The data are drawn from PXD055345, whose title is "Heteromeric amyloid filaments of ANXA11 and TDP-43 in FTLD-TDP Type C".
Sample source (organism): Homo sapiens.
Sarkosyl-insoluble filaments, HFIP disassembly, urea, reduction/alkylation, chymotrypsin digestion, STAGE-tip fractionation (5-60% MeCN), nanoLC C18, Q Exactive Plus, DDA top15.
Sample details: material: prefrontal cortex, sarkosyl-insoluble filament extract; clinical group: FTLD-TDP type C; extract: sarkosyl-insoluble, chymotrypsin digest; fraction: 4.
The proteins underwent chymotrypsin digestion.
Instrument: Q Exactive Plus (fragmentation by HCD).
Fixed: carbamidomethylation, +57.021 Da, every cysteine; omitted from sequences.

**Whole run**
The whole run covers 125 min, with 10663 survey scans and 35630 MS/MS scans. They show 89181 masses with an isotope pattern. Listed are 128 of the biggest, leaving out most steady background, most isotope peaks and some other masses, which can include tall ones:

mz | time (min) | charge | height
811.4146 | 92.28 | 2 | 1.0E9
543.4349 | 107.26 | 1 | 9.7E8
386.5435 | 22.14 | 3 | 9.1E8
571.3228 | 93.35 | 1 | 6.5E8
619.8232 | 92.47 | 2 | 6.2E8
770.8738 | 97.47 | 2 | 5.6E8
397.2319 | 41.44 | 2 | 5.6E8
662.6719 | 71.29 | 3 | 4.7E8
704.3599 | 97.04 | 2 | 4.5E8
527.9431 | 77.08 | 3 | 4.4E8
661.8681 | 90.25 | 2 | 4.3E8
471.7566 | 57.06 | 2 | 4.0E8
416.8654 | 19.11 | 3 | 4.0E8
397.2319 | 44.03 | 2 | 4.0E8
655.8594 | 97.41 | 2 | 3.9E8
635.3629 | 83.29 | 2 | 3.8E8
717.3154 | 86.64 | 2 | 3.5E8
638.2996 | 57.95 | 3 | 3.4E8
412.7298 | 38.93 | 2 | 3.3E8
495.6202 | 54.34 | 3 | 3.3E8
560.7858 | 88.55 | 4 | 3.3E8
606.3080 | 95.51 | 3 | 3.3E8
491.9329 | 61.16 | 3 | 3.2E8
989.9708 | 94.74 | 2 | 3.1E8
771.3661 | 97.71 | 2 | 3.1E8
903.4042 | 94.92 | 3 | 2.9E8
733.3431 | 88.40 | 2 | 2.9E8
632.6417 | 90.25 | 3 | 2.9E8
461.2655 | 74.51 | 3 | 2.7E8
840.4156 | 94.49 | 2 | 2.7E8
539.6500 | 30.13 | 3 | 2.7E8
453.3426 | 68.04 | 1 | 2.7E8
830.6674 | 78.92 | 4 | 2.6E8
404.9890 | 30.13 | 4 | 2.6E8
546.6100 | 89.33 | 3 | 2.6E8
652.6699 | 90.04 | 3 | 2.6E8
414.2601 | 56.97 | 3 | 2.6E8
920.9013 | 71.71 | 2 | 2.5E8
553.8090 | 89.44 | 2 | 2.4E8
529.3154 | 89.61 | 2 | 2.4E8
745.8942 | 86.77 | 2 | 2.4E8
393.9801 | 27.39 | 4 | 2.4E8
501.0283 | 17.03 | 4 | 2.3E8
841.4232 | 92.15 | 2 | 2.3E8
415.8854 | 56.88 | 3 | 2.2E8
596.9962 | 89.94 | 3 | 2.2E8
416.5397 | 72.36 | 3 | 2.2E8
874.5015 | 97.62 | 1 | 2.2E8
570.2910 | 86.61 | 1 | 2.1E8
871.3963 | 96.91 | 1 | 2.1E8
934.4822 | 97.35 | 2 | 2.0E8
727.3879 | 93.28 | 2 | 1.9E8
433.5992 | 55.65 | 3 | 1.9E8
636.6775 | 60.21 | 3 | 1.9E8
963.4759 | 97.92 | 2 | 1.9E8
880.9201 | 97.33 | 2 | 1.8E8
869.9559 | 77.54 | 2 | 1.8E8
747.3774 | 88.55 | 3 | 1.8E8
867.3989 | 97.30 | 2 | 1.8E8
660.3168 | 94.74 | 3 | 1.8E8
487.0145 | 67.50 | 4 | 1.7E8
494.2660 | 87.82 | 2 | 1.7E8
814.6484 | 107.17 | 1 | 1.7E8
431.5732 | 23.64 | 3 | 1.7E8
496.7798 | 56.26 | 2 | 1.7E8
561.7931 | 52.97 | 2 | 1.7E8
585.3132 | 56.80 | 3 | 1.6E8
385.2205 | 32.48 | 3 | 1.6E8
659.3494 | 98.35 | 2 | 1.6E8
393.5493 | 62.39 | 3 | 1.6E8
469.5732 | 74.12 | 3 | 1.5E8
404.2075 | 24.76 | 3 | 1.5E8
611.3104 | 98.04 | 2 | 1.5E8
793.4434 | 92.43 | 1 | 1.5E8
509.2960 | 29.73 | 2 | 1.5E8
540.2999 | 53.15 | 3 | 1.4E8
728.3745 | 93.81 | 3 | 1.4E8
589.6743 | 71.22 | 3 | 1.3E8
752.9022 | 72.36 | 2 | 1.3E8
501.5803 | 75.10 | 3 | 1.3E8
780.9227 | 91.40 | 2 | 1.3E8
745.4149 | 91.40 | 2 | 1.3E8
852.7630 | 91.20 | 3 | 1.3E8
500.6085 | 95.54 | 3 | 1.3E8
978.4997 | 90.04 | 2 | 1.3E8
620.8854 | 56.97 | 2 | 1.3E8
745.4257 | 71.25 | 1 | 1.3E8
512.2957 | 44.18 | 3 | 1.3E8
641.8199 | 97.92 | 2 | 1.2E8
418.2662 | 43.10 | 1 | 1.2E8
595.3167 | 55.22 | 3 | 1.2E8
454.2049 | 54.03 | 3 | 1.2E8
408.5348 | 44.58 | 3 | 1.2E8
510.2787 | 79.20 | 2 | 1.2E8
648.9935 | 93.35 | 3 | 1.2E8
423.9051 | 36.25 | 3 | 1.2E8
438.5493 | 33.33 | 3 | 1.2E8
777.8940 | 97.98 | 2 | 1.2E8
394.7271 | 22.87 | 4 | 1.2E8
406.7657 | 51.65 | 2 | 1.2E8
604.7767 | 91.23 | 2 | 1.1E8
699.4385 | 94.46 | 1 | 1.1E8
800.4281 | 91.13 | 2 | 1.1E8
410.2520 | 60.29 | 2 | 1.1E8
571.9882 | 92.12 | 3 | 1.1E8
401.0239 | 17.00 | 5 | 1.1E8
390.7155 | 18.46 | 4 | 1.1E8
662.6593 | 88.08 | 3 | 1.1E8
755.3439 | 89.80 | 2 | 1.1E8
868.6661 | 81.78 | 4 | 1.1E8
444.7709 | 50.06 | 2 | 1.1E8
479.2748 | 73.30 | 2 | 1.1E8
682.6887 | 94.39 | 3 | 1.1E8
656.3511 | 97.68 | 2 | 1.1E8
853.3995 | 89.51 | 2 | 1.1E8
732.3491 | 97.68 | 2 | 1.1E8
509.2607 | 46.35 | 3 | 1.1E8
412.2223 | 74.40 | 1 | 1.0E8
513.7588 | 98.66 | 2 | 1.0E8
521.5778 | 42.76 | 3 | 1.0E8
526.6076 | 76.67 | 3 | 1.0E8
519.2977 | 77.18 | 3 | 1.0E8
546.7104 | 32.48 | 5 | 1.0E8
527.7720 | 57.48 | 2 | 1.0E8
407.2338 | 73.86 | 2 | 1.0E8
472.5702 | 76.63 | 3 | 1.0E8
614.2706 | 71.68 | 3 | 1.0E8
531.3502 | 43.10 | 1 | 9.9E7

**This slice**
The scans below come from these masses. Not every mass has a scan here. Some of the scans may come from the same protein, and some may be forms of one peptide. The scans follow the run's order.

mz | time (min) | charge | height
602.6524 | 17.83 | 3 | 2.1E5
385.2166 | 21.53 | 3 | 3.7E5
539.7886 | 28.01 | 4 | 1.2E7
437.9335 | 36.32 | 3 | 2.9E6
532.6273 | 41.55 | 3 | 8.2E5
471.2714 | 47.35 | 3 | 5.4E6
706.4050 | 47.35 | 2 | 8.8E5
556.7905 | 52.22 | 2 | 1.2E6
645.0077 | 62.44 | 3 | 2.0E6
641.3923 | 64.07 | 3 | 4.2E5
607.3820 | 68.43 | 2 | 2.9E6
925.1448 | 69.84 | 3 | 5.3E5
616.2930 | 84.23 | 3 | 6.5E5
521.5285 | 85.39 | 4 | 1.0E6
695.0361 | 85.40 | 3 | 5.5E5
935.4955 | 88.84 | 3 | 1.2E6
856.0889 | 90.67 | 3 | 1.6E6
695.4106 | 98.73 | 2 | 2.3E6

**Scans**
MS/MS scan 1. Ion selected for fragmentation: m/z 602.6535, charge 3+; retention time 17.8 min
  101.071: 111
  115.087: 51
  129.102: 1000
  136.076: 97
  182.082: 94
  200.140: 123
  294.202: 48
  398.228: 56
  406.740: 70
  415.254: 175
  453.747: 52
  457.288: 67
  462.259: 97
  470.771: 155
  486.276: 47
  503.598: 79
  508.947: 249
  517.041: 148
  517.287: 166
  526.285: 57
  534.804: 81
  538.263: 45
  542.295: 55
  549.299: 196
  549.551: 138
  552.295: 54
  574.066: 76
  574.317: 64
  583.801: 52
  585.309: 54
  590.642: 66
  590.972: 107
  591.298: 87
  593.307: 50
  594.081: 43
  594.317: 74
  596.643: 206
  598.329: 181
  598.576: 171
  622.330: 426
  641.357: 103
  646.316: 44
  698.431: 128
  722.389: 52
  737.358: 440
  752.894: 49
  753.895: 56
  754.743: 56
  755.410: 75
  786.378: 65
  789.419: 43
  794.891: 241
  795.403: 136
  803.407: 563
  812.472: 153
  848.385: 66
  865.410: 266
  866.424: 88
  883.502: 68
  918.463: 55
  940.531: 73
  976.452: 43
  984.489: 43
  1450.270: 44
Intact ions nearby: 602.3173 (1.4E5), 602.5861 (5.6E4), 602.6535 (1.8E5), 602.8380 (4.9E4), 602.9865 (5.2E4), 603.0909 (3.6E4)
Call: AKTRLQNQQN(+0.98)GQRVY with an M+1 precursor, probability 0.90
Protein: Mitochondrial glutamate carrier 1 (SLC25A22, Q9H936)
Annotation: 101.071 = imm Q | 136.076 = imm Y | 182.082 = y(1) | 200.140 = b(2) | 398.228 = b(7)-NH3++ | 406.740 = b(7)++ | 457.288 = b(4) | 462.259 = b(8)-NH3++ | 470.771 = b(8)++ | 526.285 = b(9)-NH3++ | 534.804 = b(9)++ | 583.801 = b(10)-NH3++ | 596.643 = parent-NH3+++ | 622.330 = y(5) | 698.431 = b(6) | 737.358 = y(6) | 753.895 = b(13)-H2O++ | 794.891 = y(13)-NH3++ | 803.407 = y(13)++ | 812.472 = b(7) | 848.385 = y(7)-NH3 | 865.410 = y(7) | 940.531 = b(8) | 976.452 = y(8)-NH3

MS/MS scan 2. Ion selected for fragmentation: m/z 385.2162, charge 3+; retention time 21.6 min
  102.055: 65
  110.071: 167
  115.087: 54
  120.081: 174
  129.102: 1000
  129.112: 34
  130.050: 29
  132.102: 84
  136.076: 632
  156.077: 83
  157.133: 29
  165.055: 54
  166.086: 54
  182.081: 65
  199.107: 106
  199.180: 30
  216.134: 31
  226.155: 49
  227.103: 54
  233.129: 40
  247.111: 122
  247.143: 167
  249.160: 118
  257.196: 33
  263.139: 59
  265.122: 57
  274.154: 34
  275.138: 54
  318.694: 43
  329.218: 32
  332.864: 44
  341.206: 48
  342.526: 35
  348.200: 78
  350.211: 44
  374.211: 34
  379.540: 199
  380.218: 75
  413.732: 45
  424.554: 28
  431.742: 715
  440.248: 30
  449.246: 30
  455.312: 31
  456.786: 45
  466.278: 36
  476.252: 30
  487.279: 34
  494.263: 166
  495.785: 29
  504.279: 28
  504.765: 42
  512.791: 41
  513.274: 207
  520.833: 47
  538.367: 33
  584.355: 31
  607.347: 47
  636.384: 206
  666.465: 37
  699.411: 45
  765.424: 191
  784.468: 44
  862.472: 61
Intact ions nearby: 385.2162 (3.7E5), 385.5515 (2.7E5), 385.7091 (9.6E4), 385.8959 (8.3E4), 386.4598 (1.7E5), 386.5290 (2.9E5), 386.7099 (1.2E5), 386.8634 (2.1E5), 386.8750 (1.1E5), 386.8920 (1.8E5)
Call: KYPEGIRKY, probability 0.99
Protein: 5'-nucleotidase domain-containing protein 2 (NT5DC2, Q9H857)
Annotation: 102.055 = imm E | 129.112 = imm R | 136.076 = imm Y | 182.081 = y(1) | 199.107 = int PE-CO | 227.103 = int PE | 274.154 = b(2)-H2O | 275.138 = b(2)-NH3 | 318.694 = y(5)++ | 374.211 = y(6)-H2O++ | 379.540 = parent-NH3+++ | 413.732 = b(7)-H2O++ | 431.742 = y(7)++ | 449.246 = y(3)-NH3 | 455.312 = int GIRK | 466.278 = y(3) | 504.765 = y(8)-NH3++ | 513.274 = y(8)++ | 636.384 = y(5) | 765.424 = y(6) | 862.472 = y(7)

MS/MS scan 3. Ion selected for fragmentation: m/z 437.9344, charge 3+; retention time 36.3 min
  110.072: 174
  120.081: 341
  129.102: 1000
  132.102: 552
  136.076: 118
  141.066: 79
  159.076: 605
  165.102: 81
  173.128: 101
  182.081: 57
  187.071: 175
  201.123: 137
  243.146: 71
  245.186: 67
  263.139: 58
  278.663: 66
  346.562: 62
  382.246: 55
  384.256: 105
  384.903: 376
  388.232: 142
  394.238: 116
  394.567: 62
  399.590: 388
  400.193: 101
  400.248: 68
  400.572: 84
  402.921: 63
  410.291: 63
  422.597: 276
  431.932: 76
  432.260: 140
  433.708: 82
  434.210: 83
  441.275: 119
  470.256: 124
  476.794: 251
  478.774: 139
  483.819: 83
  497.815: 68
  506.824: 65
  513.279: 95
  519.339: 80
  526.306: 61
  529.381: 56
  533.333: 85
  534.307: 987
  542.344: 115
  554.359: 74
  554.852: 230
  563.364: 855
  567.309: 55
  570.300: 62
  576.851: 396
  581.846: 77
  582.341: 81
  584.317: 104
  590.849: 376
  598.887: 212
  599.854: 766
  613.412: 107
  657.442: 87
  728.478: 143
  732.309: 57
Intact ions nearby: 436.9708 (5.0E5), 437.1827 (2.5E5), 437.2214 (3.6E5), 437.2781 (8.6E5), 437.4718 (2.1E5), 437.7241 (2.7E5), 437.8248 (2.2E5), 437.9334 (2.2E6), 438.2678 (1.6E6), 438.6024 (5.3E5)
Call: DAGRIAAQRKIL, probability 0.99
Protein: Mitochondrial glutamate carrier 1 (SLC25A22, Q9H936)
Annotation: 132.102 = y(1) | 159.076 = a(2) | 187.071 = b(2) | 245.186 = y(2) | 399.590 = y(11)+++ | 400.193 = b(4) | 431.932 = parent-H2O+++ | 432.260 = parent-NH3+++ | 470.256 = b(9)++ | 513.279 = b(5) | 529.381 = y(4) | 534.307 = b(10)++ | 554.852 = y(10)-NH3++ | 563.364 = y(10)++ | 581.846 = b(11)-H2O++ | 582.341 = b(11)-NH3++ | 584.317 = b(6) | 590.849 = b(11)++ | 598.887 = y(11)++ | 657.442 = y(5) | 728.478 = y(6)

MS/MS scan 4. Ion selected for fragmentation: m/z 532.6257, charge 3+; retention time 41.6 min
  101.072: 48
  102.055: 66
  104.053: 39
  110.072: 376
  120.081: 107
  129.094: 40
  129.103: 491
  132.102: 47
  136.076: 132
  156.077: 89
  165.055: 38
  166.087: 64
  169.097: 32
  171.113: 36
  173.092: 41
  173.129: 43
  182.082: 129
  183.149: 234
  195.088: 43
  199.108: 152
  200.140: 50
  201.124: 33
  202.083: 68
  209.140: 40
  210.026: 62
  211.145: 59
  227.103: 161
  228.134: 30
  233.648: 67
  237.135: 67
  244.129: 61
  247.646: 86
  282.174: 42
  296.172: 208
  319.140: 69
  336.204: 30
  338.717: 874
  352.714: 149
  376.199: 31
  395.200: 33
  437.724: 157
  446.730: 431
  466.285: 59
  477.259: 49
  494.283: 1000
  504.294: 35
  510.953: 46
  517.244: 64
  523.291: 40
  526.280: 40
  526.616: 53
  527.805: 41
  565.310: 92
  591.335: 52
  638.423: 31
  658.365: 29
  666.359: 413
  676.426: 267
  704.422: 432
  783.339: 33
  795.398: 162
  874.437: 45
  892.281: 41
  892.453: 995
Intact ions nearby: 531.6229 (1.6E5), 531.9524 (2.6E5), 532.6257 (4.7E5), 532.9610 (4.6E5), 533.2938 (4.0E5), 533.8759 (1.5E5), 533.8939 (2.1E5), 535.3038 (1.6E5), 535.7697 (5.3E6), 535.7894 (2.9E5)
Call: LRSHPLPETAVRGY, probability 0.99
Protein: Pre-mRNA-splicing factor SYF1 (XAB2, Q9HCS7)
Annotation: 102.055 = imm E | 110.072 = imm H | 136.076 = imm Y | 171.113 = int AV | 173.092 = int TA | 182.082 = y(1) | 183.149 = int PL-CO | 199.108 = int PE-CO | 211.145 = int PL | 227.103 = int PE | 247.646 = b(4)++ | 296.172 = b(5)++ | 352.714 = b(6)++ | 395.200 = y(3) | 437.724 = y(8)-H2O++ | 446.730 = y(8)++ | 466.285 = a(4) | 477.259 = b(4)-NH3 | 494.283 = b(4) | 565.310 = y(5) | 591.335 = b(5) | 666.359 = y(6) | 676.426 = a(6) | 704.422 = b(6) | 795.398 = y(7) | 874.437 = y(8)-H2O | 892.453 = y(8)

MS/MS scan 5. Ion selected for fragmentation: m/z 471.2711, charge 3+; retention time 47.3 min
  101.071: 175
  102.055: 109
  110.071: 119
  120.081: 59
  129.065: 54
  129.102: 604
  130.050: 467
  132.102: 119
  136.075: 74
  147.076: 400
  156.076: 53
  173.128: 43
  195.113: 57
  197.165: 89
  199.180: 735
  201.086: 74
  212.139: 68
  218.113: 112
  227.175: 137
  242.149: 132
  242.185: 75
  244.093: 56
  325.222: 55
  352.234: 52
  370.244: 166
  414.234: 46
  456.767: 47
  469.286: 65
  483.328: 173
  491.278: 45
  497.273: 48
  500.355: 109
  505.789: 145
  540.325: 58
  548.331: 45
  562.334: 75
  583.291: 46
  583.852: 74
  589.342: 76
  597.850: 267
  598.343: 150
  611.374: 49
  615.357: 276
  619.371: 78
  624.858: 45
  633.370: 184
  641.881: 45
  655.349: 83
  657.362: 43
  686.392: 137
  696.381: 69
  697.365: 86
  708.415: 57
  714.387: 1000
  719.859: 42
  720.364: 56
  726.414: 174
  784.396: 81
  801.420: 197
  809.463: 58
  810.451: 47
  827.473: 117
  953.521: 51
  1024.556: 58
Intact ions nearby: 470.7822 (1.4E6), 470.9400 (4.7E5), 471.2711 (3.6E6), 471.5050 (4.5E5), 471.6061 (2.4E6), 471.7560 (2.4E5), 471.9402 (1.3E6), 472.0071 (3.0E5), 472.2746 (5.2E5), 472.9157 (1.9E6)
Call: KIQLQDAGRIAAQ, probability 0.99
Protein: Mitochondrial glutamate carrier 1 (SLC25A22, Q9H936)
Annotation: 101.071 = imm Q | 129.065 = y(1)-H2O | 130.050 = y(1)-NH3 | 147.076 = y(1) | 201.086 = y(2)-NH3 | 218.113 = y(2) | 242.185 = b(2) | 244.093 = int DAG | 352.234 = b(3)-H2O | 370.244 = b(3) | 483.328 = b(4) | 497.273 = b(9)-NH3++ | 505.789 = b(9)++ | 562.334 = b(10)++ | 589.342 = b(11)-NH3++ | 597.850 = b(11)++ | 615.357 = y(6) | 624.858 = b(12)-NH3++ | 633.370 = b(12)++ | 686.392 = y(7) | 726.414 = b(6) | 784.396 = y(8)-NH3 | 801.420 = y(8) | 1024.556 = y(10)-H2O

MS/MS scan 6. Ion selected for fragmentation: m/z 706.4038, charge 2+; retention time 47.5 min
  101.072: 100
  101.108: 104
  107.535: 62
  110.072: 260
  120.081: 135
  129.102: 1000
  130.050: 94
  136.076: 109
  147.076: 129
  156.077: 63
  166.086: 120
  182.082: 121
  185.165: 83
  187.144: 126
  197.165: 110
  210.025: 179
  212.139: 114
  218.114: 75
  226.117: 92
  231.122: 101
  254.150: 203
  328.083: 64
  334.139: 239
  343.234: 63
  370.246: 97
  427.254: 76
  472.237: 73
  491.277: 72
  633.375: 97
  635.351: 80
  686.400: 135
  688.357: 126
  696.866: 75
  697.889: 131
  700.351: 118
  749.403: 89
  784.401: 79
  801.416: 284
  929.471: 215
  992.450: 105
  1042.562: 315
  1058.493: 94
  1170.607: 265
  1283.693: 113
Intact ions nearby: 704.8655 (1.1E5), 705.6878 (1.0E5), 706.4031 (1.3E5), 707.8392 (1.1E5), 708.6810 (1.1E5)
Same neutral mass as scan 5, in a different charge state and at about the same time. Recurring here: that scan's b(3), b(12)++, y(1), y(2), y(7) and y(8).
Call: KIQLQDAGRIAAQ, probability 0.99
Protein: Mitochondrial glutamate carrier 1 (SLC25A22, Q9H936)
Annotation: 101.072 = imm Q | 101.108 = a(1) | 130.050 = y(1)-NH3 | 147.076 = y(1) | 218.114 = y(2) | 370.246 = b(3) | 633.375 = b(12)++ | 686.400 = y(7) | 697.889 = parent-NH3++ | 784.401 = y(8)-NH3 | 801.416 = y(8) | 929.471 = y(9) | 1042.562 = y(10) | 1170.607 = y(11) | 1283.693 = y(12)

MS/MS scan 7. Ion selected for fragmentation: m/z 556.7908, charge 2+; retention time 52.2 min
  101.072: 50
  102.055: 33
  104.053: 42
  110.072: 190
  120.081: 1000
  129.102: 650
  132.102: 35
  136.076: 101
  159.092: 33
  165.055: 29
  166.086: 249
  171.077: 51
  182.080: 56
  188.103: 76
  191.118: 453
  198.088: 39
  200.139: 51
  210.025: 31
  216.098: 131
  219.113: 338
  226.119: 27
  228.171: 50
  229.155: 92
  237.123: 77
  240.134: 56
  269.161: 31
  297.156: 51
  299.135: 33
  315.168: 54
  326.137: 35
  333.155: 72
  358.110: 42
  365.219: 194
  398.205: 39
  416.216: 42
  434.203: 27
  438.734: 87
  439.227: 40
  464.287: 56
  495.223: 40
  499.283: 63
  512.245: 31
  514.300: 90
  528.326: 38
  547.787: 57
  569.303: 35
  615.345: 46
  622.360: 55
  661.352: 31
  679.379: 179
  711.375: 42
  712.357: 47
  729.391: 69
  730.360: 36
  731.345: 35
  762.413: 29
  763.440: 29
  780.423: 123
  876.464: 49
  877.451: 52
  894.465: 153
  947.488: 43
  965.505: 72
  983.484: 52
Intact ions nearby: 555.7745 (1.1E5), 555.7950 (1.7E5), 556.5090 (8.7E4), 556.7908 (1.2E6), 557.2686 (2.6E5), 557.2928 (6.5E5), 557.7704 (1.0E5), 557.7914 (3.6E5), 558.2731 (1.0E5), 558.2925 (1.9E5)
Call: FANTGGTVKAF, probability 0.99
Protein: Polypyrimidine tract-binding protein 2 (PTBP2, Q9UKA9)
Annotation: 120.081 = imm F | 166.086 = y(1) | 188.103 = int NT-CO | 191.118 = a(2) | 198.088 = int NT-H2O | 200.139 = int KA | 216.098 = int NT | 219.113 = b(2) | 228.171 = int VK | 237.123 = y(2) | 315.168 = int GGTV | 333.155 = b(3) | 365.219 = y(3) | 434.203 = b(4) | 438.734 = b(9)++ | 439.227 = y(9)-NH3++ | 464.287 = y(4) | 547.787 = parent-H2O++ | 622.360 = y(6) | 679.379 = y(7) | 730.360 = b(8)-H2O | 731.345 = b(8)-NH3 | 762.413 = y(8)-H2O | 780.423 = y(8) | 876.464 = b(9) | 877.451 = y(9)-NH3 | 894.465 = y(9) | 947.488 = b(10) | 965.505 = y(10)

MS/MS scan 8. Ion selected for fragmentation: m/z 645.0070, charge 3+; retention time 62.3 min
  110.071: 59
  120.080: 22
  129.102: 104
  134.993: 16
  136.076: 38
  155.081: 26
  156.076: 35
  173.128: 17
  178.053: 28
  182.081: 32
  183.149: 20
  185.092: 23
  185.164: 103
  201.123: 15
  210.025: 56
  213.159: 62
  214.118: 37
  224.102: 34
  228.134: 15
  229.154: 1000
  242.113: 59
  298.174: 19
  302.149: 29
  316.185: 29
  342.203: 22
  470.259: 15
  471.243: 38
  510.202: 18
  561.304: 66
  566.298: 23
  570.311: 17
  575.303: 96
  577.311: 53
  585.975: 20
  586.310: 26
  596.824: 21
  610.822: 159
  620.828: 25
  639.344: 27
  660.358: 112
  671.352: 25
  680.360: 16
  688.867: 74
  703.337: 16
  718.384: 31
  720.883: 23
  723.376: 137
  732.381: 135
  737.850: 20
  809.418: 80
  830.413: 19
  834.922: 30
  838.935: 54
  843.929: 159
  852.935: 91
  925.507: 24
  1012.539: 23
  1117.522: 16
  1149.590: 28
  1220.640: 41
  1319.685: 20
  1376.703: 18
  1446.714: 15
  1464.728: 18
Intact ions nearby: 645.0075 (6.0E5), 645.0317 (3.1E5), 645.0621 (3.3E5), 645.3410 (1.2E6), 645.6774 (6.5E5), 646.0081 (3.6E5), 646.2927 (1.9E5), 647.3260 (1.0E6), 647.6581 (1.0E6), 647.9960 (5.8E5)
Call: VLEEVAQRSHAVGSPGSPL, probability 0.99
Protein: MTRF1L release factor glutamine methyltransferase (HEMK1, Q9Y5R4)
Annotation: 110.071 = imm H | 155.081 = int PG | 185.092 = int SP | 185.164 = a(2) | 213.159 = b(2) | 224.102 = int GSP-H2O | 228.134 = int AVG | 229.154 = y(2) | 242.113 = int GSP | 298.174 = y(3)-H2O | 316.185 = y(3) | 342.203 = b(3) | 470.259 = y(5) | 471.243 = b(4) | 566.298 = b(10)-H2O++ | 570.311 = b(5) | 575.303 = b(10)++ | 610.822 = b(11)++ | 660.358 = b(12)++ | 688.867 = b(13)++ | 723.376 = b(14)-H2O++ | 732.381 = b(14)++ | 809.418 = b(16)++ | 843.929 = b(17)-H2O++ | 852.935 = b(17)++ | 925.507 = b(8) | 1012.539 = b(9) | 1149.590 = b(10) | 1220.640 = b(11)

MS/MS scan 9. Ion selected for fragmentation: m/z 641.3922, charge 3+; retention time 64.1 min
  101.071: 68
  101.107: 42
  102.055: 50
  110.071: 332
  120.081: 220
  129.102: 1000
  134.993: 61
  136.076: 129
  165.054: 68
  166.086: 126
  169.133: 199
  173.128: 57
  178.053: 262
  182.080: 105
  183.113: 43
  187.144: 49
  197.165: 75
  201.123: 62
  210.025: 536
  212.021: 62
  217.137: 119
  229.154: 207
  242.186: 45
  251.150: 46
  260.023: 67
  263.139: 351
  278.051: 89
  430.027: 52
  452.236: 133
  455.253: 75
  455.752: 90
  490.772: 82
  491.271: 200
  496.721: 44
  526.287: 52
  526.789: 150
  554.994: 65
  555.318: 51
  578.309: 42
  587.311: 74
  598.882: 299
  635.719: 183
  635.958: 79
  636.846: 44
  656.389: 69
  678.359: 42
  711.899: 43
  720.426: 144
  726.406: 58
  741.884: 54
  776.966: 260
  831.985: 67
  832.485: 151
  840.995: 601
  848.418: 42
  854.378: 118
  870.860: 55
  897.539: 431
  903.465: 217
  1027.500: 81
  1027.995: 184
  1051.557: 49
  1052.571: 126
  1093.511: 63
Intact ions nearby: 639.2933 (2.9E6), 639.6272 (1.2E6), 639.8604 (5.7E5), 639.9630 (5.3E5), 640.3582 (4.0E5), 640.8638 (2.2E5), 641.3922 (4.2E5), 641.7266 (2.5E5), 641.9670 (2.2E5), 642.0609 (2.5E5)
Call: KIQLQDAGRIAAQRKIL, probability 0.90
Protein: Mitochondrial glutamate carrier 1 (SLC25A22, Q9H936)
Annotation: 101.071 = imm Q | 101.107 = a(1) | 187.144 = y(3)++ | 242.186 = b(2) | 598.882 = y(11)++ | 635.719 = parent-NH3+++ | 656.389 = y(12)++ | 720.426 = y(13)++ | 726.406 = b(6) | 776.966 = y(14)++ | 831.985 = y(15)-H2O++ | 832.485 = y(15)-NH3++ | 840.995 = y(15)++ | 897.539 = y(16)++

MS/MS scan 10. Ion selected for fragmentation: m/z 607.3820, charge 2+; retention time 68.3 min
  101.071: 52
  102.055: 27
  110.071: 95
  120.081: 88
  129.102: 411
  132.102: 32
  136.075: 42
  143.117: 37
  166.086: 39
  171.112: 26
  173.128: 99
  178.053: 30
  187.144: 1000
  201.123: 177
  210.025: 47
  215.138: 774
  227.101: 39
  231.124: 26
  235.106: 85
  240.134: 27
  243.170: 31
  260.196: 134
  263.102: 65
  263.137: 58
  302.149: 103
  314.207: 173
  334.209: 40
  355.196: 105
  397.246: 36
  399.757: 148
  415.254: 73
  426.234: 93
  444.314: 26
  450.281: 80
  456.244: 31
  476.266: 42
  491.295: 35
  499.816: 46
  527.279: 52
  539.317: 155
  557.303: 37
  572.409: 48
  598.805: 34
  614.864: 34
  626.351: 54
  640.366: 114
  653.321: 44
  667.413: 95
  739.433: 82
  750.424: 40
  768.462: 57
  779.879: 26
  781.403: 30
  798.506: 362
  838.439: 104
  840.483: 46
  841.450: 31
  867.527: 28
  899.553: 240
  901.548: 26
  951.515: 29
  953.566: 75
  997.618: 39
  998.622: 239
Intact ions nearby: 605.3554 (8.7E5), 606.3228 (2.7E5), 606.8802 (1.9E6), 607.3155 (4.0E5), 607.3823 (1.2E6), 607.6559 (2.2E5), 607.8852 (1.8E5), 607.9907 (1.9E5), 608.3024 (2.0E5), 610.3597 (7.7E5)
Call: TLVTPEKAIKL with an M+1 precursor, probability 0.99
Protein: Mitochondrial glutamate carrier 1 (SLC25A22, Q9H936) (or a close relative)
Annotation: 102.055 = imm E | 132.102 = y(1) | 173.128 = int VT-CO | 187.144 = a(2) | 201.123 = int VT | 215.138 = b(2) | 227.101 = int PE | 243.170 = y(2)-NH3 | 260.196 = y(2) | 314.207 = b(3) | 355.196 = int PEK | 397.246 = b(4)-H2O | 399.757 = y(7)++ | 415.254 = b(4) | 426.234 = int PEKA | 444.314 = y(4) | 450.281 = y(8)++ | 456.244 = int TPEK | 499.816 = y(9)++ | 539.317 = int PEKAI | 572.409 = y(5) | 667.413 = int PEKAIK | 798.506 = y(7) | 840.483 = b(8) | 899.553 = y(8) | 953.566 = b(9) | 998.622 = y(9)

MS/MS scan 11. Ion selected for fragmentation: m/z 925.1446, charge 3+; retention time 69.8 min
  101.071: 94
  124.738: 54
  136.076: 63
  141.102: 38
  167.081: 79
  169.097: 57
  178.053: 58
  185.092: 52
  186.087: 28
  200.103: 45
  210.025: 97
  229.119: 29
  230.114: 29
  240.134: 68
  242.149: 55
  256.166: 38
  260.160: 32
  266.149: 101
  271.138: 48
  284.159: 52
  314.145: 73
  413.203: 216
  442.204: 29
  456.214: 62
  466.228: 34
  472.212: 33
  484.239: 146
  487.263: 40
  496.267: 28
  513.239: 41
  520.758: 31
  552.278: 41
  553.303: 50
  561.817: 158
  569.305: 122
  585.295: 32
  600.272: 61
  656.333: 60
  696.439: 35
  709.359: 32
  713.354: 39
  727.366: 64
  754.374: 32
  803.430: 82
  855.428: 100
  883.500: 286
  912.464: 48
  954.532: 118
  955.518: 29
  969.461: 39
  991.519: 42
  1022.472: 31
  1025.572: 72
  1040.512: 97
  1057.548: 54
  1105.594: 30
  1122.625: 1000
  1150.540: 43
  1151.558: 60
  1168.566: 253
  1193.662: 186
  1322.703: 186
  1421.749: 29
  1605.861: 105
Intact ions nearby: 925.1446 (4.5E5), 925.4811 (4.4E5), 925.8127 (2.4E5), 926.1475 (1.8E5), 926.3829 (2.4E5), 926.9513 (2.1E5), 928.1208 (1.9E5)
Call: AAQGQLSAQGGAQPSVEAPAAPRPTATQL, probability 0.99
Protein: Mitochondrial glutamate carrier 1 (SLC25A22, Q9H936)
Annotation: 101.071 = imm Q | 141.102 = int AP-CO | 167.081 = int PS-H2O | 169.097 = int AP | 185.092 = int PS | 186.087 = int QG | 200.103 = int AQ | 229.119 = int VE | 230.114 = int TQ | 240.134 = int APA | 242.149 = y(2)-H2O | 260.160 = y(2) | 266.149 = int PSV-H2O | 271.138 = b(3) | 284.159 = int PSV | 314.145 = int QGQ | 413.203 = int PSVE | 456.214 = b(5) | 484.239 = int PSVEA | 552.278 = b(6)-NH3 | 553.303 = y(11)-NH3++ | 561.817 = y(11)++ | 569.305 = b(6) | 656.333 = b(7) | 709.359 = b(8)-H2O | 727.366 = b(8) | 803.430 = y(16)++ | 855.428 = b(9) | 883.500 = y(8) | 912.464 = b(10) | 954.532 = y(9) | 969.461 = b(11) | 1025.572 = y(10) | 1040.512 = b(12) | 1105.594 = y(11)-NH3 | 1122.625 = y(11) | 1150.540 = b(13)-H2O | 1151.558 = b(13)-NH3 | 1168.566 = b(13) | 1193.662 = y(12) | 1322.703 = y(13) | 1421.749 = y(14) | 1605.861 = y(16)

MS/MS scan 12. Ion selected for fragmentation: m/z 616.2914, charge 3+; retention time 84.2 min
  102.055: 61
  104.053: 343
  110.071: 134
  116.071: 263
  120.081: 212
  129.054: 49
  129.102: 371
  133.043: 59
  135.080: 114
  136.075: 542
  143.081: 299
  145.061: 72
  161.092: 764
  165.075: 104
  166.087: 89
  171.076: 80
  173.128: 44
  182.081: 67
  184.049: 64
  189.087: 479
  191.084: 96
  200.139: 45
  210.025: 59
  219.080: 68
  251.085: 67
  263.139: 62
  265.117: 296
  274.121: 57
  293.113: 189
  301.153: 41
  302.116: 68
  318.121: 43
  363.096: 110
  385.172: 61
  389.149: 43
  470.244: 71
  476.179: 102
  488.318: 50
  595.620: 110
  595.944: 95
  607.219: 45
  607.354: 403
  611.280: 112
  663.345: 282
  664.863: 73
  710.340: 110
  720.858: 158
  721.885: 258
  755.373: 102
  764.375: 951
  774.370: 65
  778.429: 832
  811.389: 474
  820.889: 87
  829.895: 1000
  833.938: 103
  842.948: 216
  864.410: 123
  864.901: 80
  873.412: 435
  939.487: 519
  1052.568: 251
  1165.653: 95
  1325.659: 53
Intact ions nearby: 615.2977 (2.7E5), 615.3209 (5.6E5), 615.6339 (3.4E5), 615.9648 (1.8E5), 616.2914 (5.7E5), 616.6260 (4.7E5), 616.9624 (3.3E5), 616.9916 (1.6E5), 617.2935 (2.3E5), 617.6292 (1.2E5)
Call: TSMSDCLIKTVRSEGY, probability 0.99
Protein: Mitochondrial glutamate carrier 1 (SLC25A22, Q9H936)
Annotation: 102.055 = imm E | 104.053 = imm M | 133.043 = imm C(cam) | 136.075 = imm Y | 161.092 = a(2) | 171.076 = b(2)-H2O | 182.081 = y(1) | 189.087 = b(2) | 191.084 = int SM-CO | 219.080 = int SM | 274.121 = int CL | 302.116 = b(3)-H2O | 363.096 = int SDC | 389.149 = b(4)-H2O | 470.244 = y(8)++ | 476.179 = int SDCL | 611.280 = y(5) | 663.345 = y(11)++ | 710.340 = y(6) | 720.858 = y(12)++ | 755.373 = y(13)-H2O++ | 764.375 = y(13)++ | 811.389 = y(7) | 820.889 = y(14)-H2O++ | 829.895 = y(14)++ | 864.410 = y(15)-H2O++ | 864.901 = y(15)-NH3++ | 873.412 = y(15)++ | 939.487 = y(8) | 1052.568 = y(9) | 1165.653 = y(10)

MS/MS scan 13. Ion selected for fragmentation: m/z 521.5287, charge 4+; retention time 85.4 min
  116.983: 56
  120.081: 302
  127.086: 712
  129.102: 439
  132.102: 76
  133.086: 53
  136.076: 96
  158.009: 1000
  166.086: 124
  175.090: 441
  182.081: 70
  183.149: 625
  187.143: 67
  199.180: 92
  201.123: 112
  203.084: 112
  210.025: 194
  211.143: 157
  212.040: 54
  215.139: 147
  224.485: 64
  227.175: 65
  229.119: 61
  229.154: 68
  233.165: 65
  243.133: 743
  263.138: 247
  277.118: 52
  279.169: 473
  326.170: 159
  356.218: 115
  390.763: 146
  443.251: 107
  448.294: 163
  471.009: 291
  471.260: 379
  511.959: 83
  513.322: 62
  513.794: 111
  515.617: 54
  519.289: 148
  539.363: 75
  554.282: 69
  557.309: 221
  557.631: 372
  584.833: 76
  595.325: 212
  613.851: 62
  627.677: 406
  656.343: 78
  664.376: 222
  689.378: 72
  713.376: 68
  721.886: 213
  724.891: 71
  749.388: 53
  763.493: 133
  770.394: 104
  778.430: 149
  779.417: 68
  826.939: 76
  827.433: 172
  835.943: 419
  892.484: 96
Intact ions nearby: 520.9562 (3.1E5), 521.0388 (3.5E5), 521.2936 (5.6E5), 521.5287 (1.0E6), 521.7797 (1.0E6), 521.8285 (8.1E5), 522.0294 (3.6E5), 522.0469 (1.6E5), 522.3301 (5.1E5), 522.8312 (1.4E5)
Call: AMPIDLDTLSPEERRARL, probability 0.99
Protein: Large ribosomal subunit protein mL55 (MRPL55, Q7Z7F7)
Annotation: 132.102 = y(1) | 175.090 = a(2) | 203.084 = b(2) | 224.485 = y(5)+++ | 326.170 = int PID | 443.251 = y(11)+++ | 471.009 = y(16)++++ | 471.260 = y(16)++++ 13C | 513.794 = y(8)++ | 519.289 = y(13)+++ | 554.282 = int PIDLD | 557.309 = y(9)++ | 557.631 = y(14)+++ | 595.325 = y(15)+++ | 613.851 = y(10)++ | 627.677 = y(16)+++ | 664.376 = y(11)++ | 713.376 = y(12)-NH3++ | 721.886 = y(12)++ | 778.430 = y(13)++ | 826.939 = y(14)-H2O++ | 827.433 = y(14)-NH3++ | 835.943 = y(14)++ | 892.484 = y(15)++

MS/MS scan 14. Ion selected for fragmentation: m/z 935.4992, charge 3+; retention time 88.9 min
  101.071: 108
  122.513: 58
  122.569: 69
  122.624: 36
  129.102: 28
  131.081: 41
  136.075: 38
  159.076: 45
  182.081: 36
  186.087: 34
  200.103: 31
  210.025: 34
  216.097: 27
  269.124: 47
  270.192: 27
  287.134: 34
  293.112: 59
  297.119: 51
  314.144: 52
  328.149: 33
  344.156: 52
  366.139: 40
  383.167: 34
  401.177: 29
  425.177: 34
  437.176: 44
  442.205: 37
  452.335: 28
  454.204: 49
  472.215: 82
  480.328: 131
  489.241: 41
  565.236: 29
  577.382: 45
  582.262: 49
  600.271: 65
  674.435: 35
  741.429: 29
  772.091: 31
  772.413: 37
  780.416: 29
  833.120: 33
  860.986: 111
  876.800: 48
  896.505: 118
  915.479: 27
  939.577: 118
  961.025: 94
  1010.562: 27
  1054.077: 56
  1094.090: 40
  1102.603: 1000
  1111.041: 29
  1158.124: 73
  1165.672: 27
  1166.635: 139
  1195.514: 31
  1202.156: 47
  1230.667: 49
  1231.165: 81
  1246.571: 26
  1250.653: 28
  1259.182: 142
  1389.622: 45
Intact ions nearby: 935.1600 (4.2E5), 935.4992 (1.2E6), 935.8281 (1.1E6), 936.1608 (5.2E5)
Call: SAQGGAQPSVEAPAAPRPTATQLTRDLL with an M+1 precursor, probability 0.90
Protein: Mitochondrial glutamate carrier 1 (SLC25A22, Q9H936)
Annotation: 101.071 = imm Q | 131.081 = a(2) | 159.076 = b(2) | 186.087 = int QG | 200.103 = int AQ | 269.124 = b(3)-H2O | 287.134 = b(3) | 314.144 = int AQGG | 344.156 = b(4) | 383.167 = b(5)-H2O | 401.177 = b(5) | 454.204 = b(6)-H2O | 472.215 = b(6) | 582.262 = b(7)-H2O | 600.271 = b(7) | 741.429 = y(13)++ | 860.986 = y(16)++ | 896.505 = y(17)++ | 961.025 = y(18)++ | 1010.562 = y(19)++ | 1054.077 = y(20)++ | 1094.090 = y(21)-NH3++ | 1102.603 = y(21)++ | 1158.124 = y(22)-NH3++ | 1166.635 = y(22)++ | 1202.156 = y(23)++ | 1230.667 = y(24)++ | 1231.165 = y(24)++ 13C | 1250.653 = y(25)-NH3++ | 1259.182 = y(25)++

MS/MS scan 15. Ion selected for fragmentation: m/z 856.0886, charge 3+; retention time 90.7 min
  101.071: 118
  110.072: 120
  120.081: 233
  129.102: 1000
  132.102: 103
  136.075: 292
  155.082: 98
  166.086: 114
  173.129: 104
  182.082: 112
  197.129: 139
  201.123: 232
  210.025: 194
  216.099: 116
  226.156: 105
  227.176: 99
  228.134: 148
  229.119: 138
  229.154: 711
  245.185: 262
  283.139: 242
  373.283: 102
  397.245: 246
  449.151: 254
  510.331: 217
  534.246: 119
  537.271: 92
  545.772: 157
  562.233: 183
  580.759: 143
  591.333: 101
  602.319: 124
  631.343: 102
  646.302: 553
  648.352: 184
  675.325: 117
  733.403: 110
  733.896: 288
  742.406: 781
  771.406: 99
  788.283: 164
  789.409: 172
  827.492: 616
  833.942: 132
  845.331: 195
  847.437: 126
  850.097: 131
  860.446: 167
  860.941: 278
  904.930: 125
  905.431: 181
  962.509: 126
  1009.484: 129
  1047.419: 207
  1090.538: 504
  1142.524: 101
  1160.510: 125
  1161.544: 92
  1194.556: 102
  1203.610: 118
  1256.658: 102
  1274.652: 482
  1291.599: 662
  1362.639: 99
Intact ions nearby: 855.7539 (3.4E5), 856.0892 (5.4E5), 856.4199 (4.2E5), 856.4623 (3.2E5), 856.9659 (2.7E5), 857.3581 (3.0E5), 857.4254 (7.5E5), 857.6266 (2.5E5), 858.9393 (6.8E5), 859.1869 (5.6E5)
Call: KVSGSATGTVSDLAPGQSGMDDMKLL with an M+1 precursor, probability 0.90
Protein: Pre-mRNA-splicing factor SYF1 (XAB2, Q9HCS7)
Annotation: 101.071 = imm Q | 132.102 = y(1) | 216.099 = int GSA | 227.176 = y(2)-H2O | 245.185 = y(2) | 283.139 = int PGQ | 373.283 = y(3) | 545.772 = b(12)++ | 602.319 = b(13)++ | 631.343 = b(7) | 646.302 = y(12)++ | 771.406 = b(9)-H2O | 789.409 = b(9) | 850.097 = parent-NH3+++ | 1009.484 = y(9) | 1090.538 = b(12) | 1194.556 = y(11) | 1203.610 = b(13) | 1256.658 = b(14)-H2O | 1274.652 = b(14) | 1291.599 = y(12) | 1362.639 = y(13)

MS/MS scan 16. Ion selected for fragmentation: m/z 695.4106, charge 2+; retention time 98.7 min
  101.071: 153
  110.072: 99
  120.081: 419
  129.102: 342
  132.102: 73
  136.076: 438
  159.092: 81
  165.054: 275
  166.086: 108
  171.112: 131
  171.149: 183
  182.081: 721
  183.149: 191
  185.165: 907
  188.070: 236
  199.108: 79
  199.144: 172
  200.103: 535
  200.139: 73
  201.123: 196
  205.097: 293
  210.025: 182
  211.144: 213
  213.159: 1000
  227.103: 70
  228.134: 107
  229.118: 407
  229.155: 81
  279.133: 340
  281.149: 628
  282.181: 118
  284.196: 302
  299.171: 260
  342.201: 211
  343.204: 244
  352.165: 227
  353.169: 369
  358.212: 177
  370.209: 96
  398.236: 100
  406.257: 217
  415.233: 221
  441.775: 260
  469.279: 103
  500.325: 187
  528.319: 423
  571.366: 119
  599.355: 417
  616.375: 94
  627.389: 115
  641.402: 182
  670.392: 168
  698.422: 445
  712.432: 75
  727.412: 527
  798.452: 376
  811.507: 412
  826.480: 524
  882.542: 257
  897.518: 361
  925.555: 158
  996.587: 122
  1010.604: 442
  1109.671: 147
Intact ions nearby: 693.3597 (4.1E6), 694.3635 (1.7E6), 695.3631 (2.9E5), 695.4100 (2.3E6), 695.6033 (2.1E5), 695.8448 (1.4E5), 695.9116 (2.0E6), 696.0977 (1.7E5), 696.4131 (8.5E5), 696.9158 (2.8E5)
Call: VIAPLFGIAQVVY, probability 0.99
Protein: Mitochondrial glutamate carrier 1 (SLC25A22, Q9H936)
Annotation: 101.071 = imm Q | 120.081 = imm F | 136.076 = imm Y | 182.081 = y(1) | 185.165 = a(2) | 213.159 = b(2) | 281.149 = y(2) | 282.181 = int IAP | 284.196 = b(3) | 299.171 = int AQV | 358.212 = int PLF | 370.209 = int GIAQ | 398.236 = int AQVV | 415.233 = int PLFG | 528.319 = int PLFGI | 599.355 = int PLFGIA | 641.402 = b(6) | 698.422 = b(7) | 811.507 = b(8) | 882.542 = b(9) | 1010.604 = b(10) | 1109.671 = b(11)

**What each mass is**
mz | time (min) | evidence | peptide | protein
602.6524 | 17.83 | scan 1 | AKTRLQNQQN(+0.98)GQRVY with an M+1 precursor | SLC25A22
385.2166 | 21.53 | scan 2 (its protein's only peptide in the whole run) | KYPEGIRKY | NT5DC2 (rests on one peptide)
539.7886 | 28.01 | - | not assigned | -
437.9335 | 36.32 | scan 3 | DAGRIAAQRKIL | SLC25A22
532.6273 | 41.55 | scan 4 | LRSHPLPETAVRGY | XAB2
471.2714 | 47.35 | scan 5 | KIQLQDAGRIAAQ | SLC25A22
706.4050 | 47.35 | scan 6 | KIQLQDAGRIAAQ | SLC25A22
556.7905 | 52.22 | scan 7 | FANTGGTVKAF | PTBP2
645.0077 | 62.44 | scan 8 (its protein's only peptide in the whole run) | VLEEVAQRSHAVGSPGSPL | HEMK1 (rests on one peptide)
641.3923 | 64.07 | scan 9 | KIQLQDAGRIAAQRKIL | SLC25A22
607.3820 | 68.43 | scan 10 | TLVTPEKAIKL with an M+1 precursor | SLC25A22 (or a close relative)
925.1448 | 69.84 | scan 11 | AAQGQLSAQGGAQPSVEAPAAPRPTATQL | SLC25A22
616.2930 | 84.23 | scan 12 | TSMSDCLIKTVRSEGY | SLC25A22
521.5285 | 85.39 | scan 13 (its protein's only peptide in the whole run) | AMPIDLDTLSPEERRARL | MRPL55 (rests on one peptide)
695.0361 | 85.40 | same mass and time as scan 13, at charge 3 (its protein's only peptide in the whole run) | AMPIDLDTLSPEERRARL | MRPL55 (rests on one peptide)
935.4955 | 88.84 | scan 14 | SAQGGAQPSVEAPAAPRPTATQLTRDLL with an M+1 precursor | SLC25A22
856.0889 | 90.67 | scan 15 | KVSGSATGTVSDLAPGQSGMDDMKLL with an M+1 precursor | XAB2
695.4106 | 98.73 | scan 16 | VIAPLFGIAQVVY | SLC25A22

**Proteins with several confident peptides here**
- Scans 1, 3, 5, 6, 9, 10, 11, 12, 14 and 16: 9 peptides of Mitochondrial glutamate carrier 1 (SLC25A22, Q9H936). These scans cover residues 32-62, 74-84, 128-178 and 294-306 of its 323 residues. 1 of the peptides could also come from a close relative.
- Scans 4 and 15: 2 peptides of Pre-mRNA-splicing factor SYF1 (XAB2, Q9HCS7). These scans cover residues 156-169 and 747-772 of its 855 residues.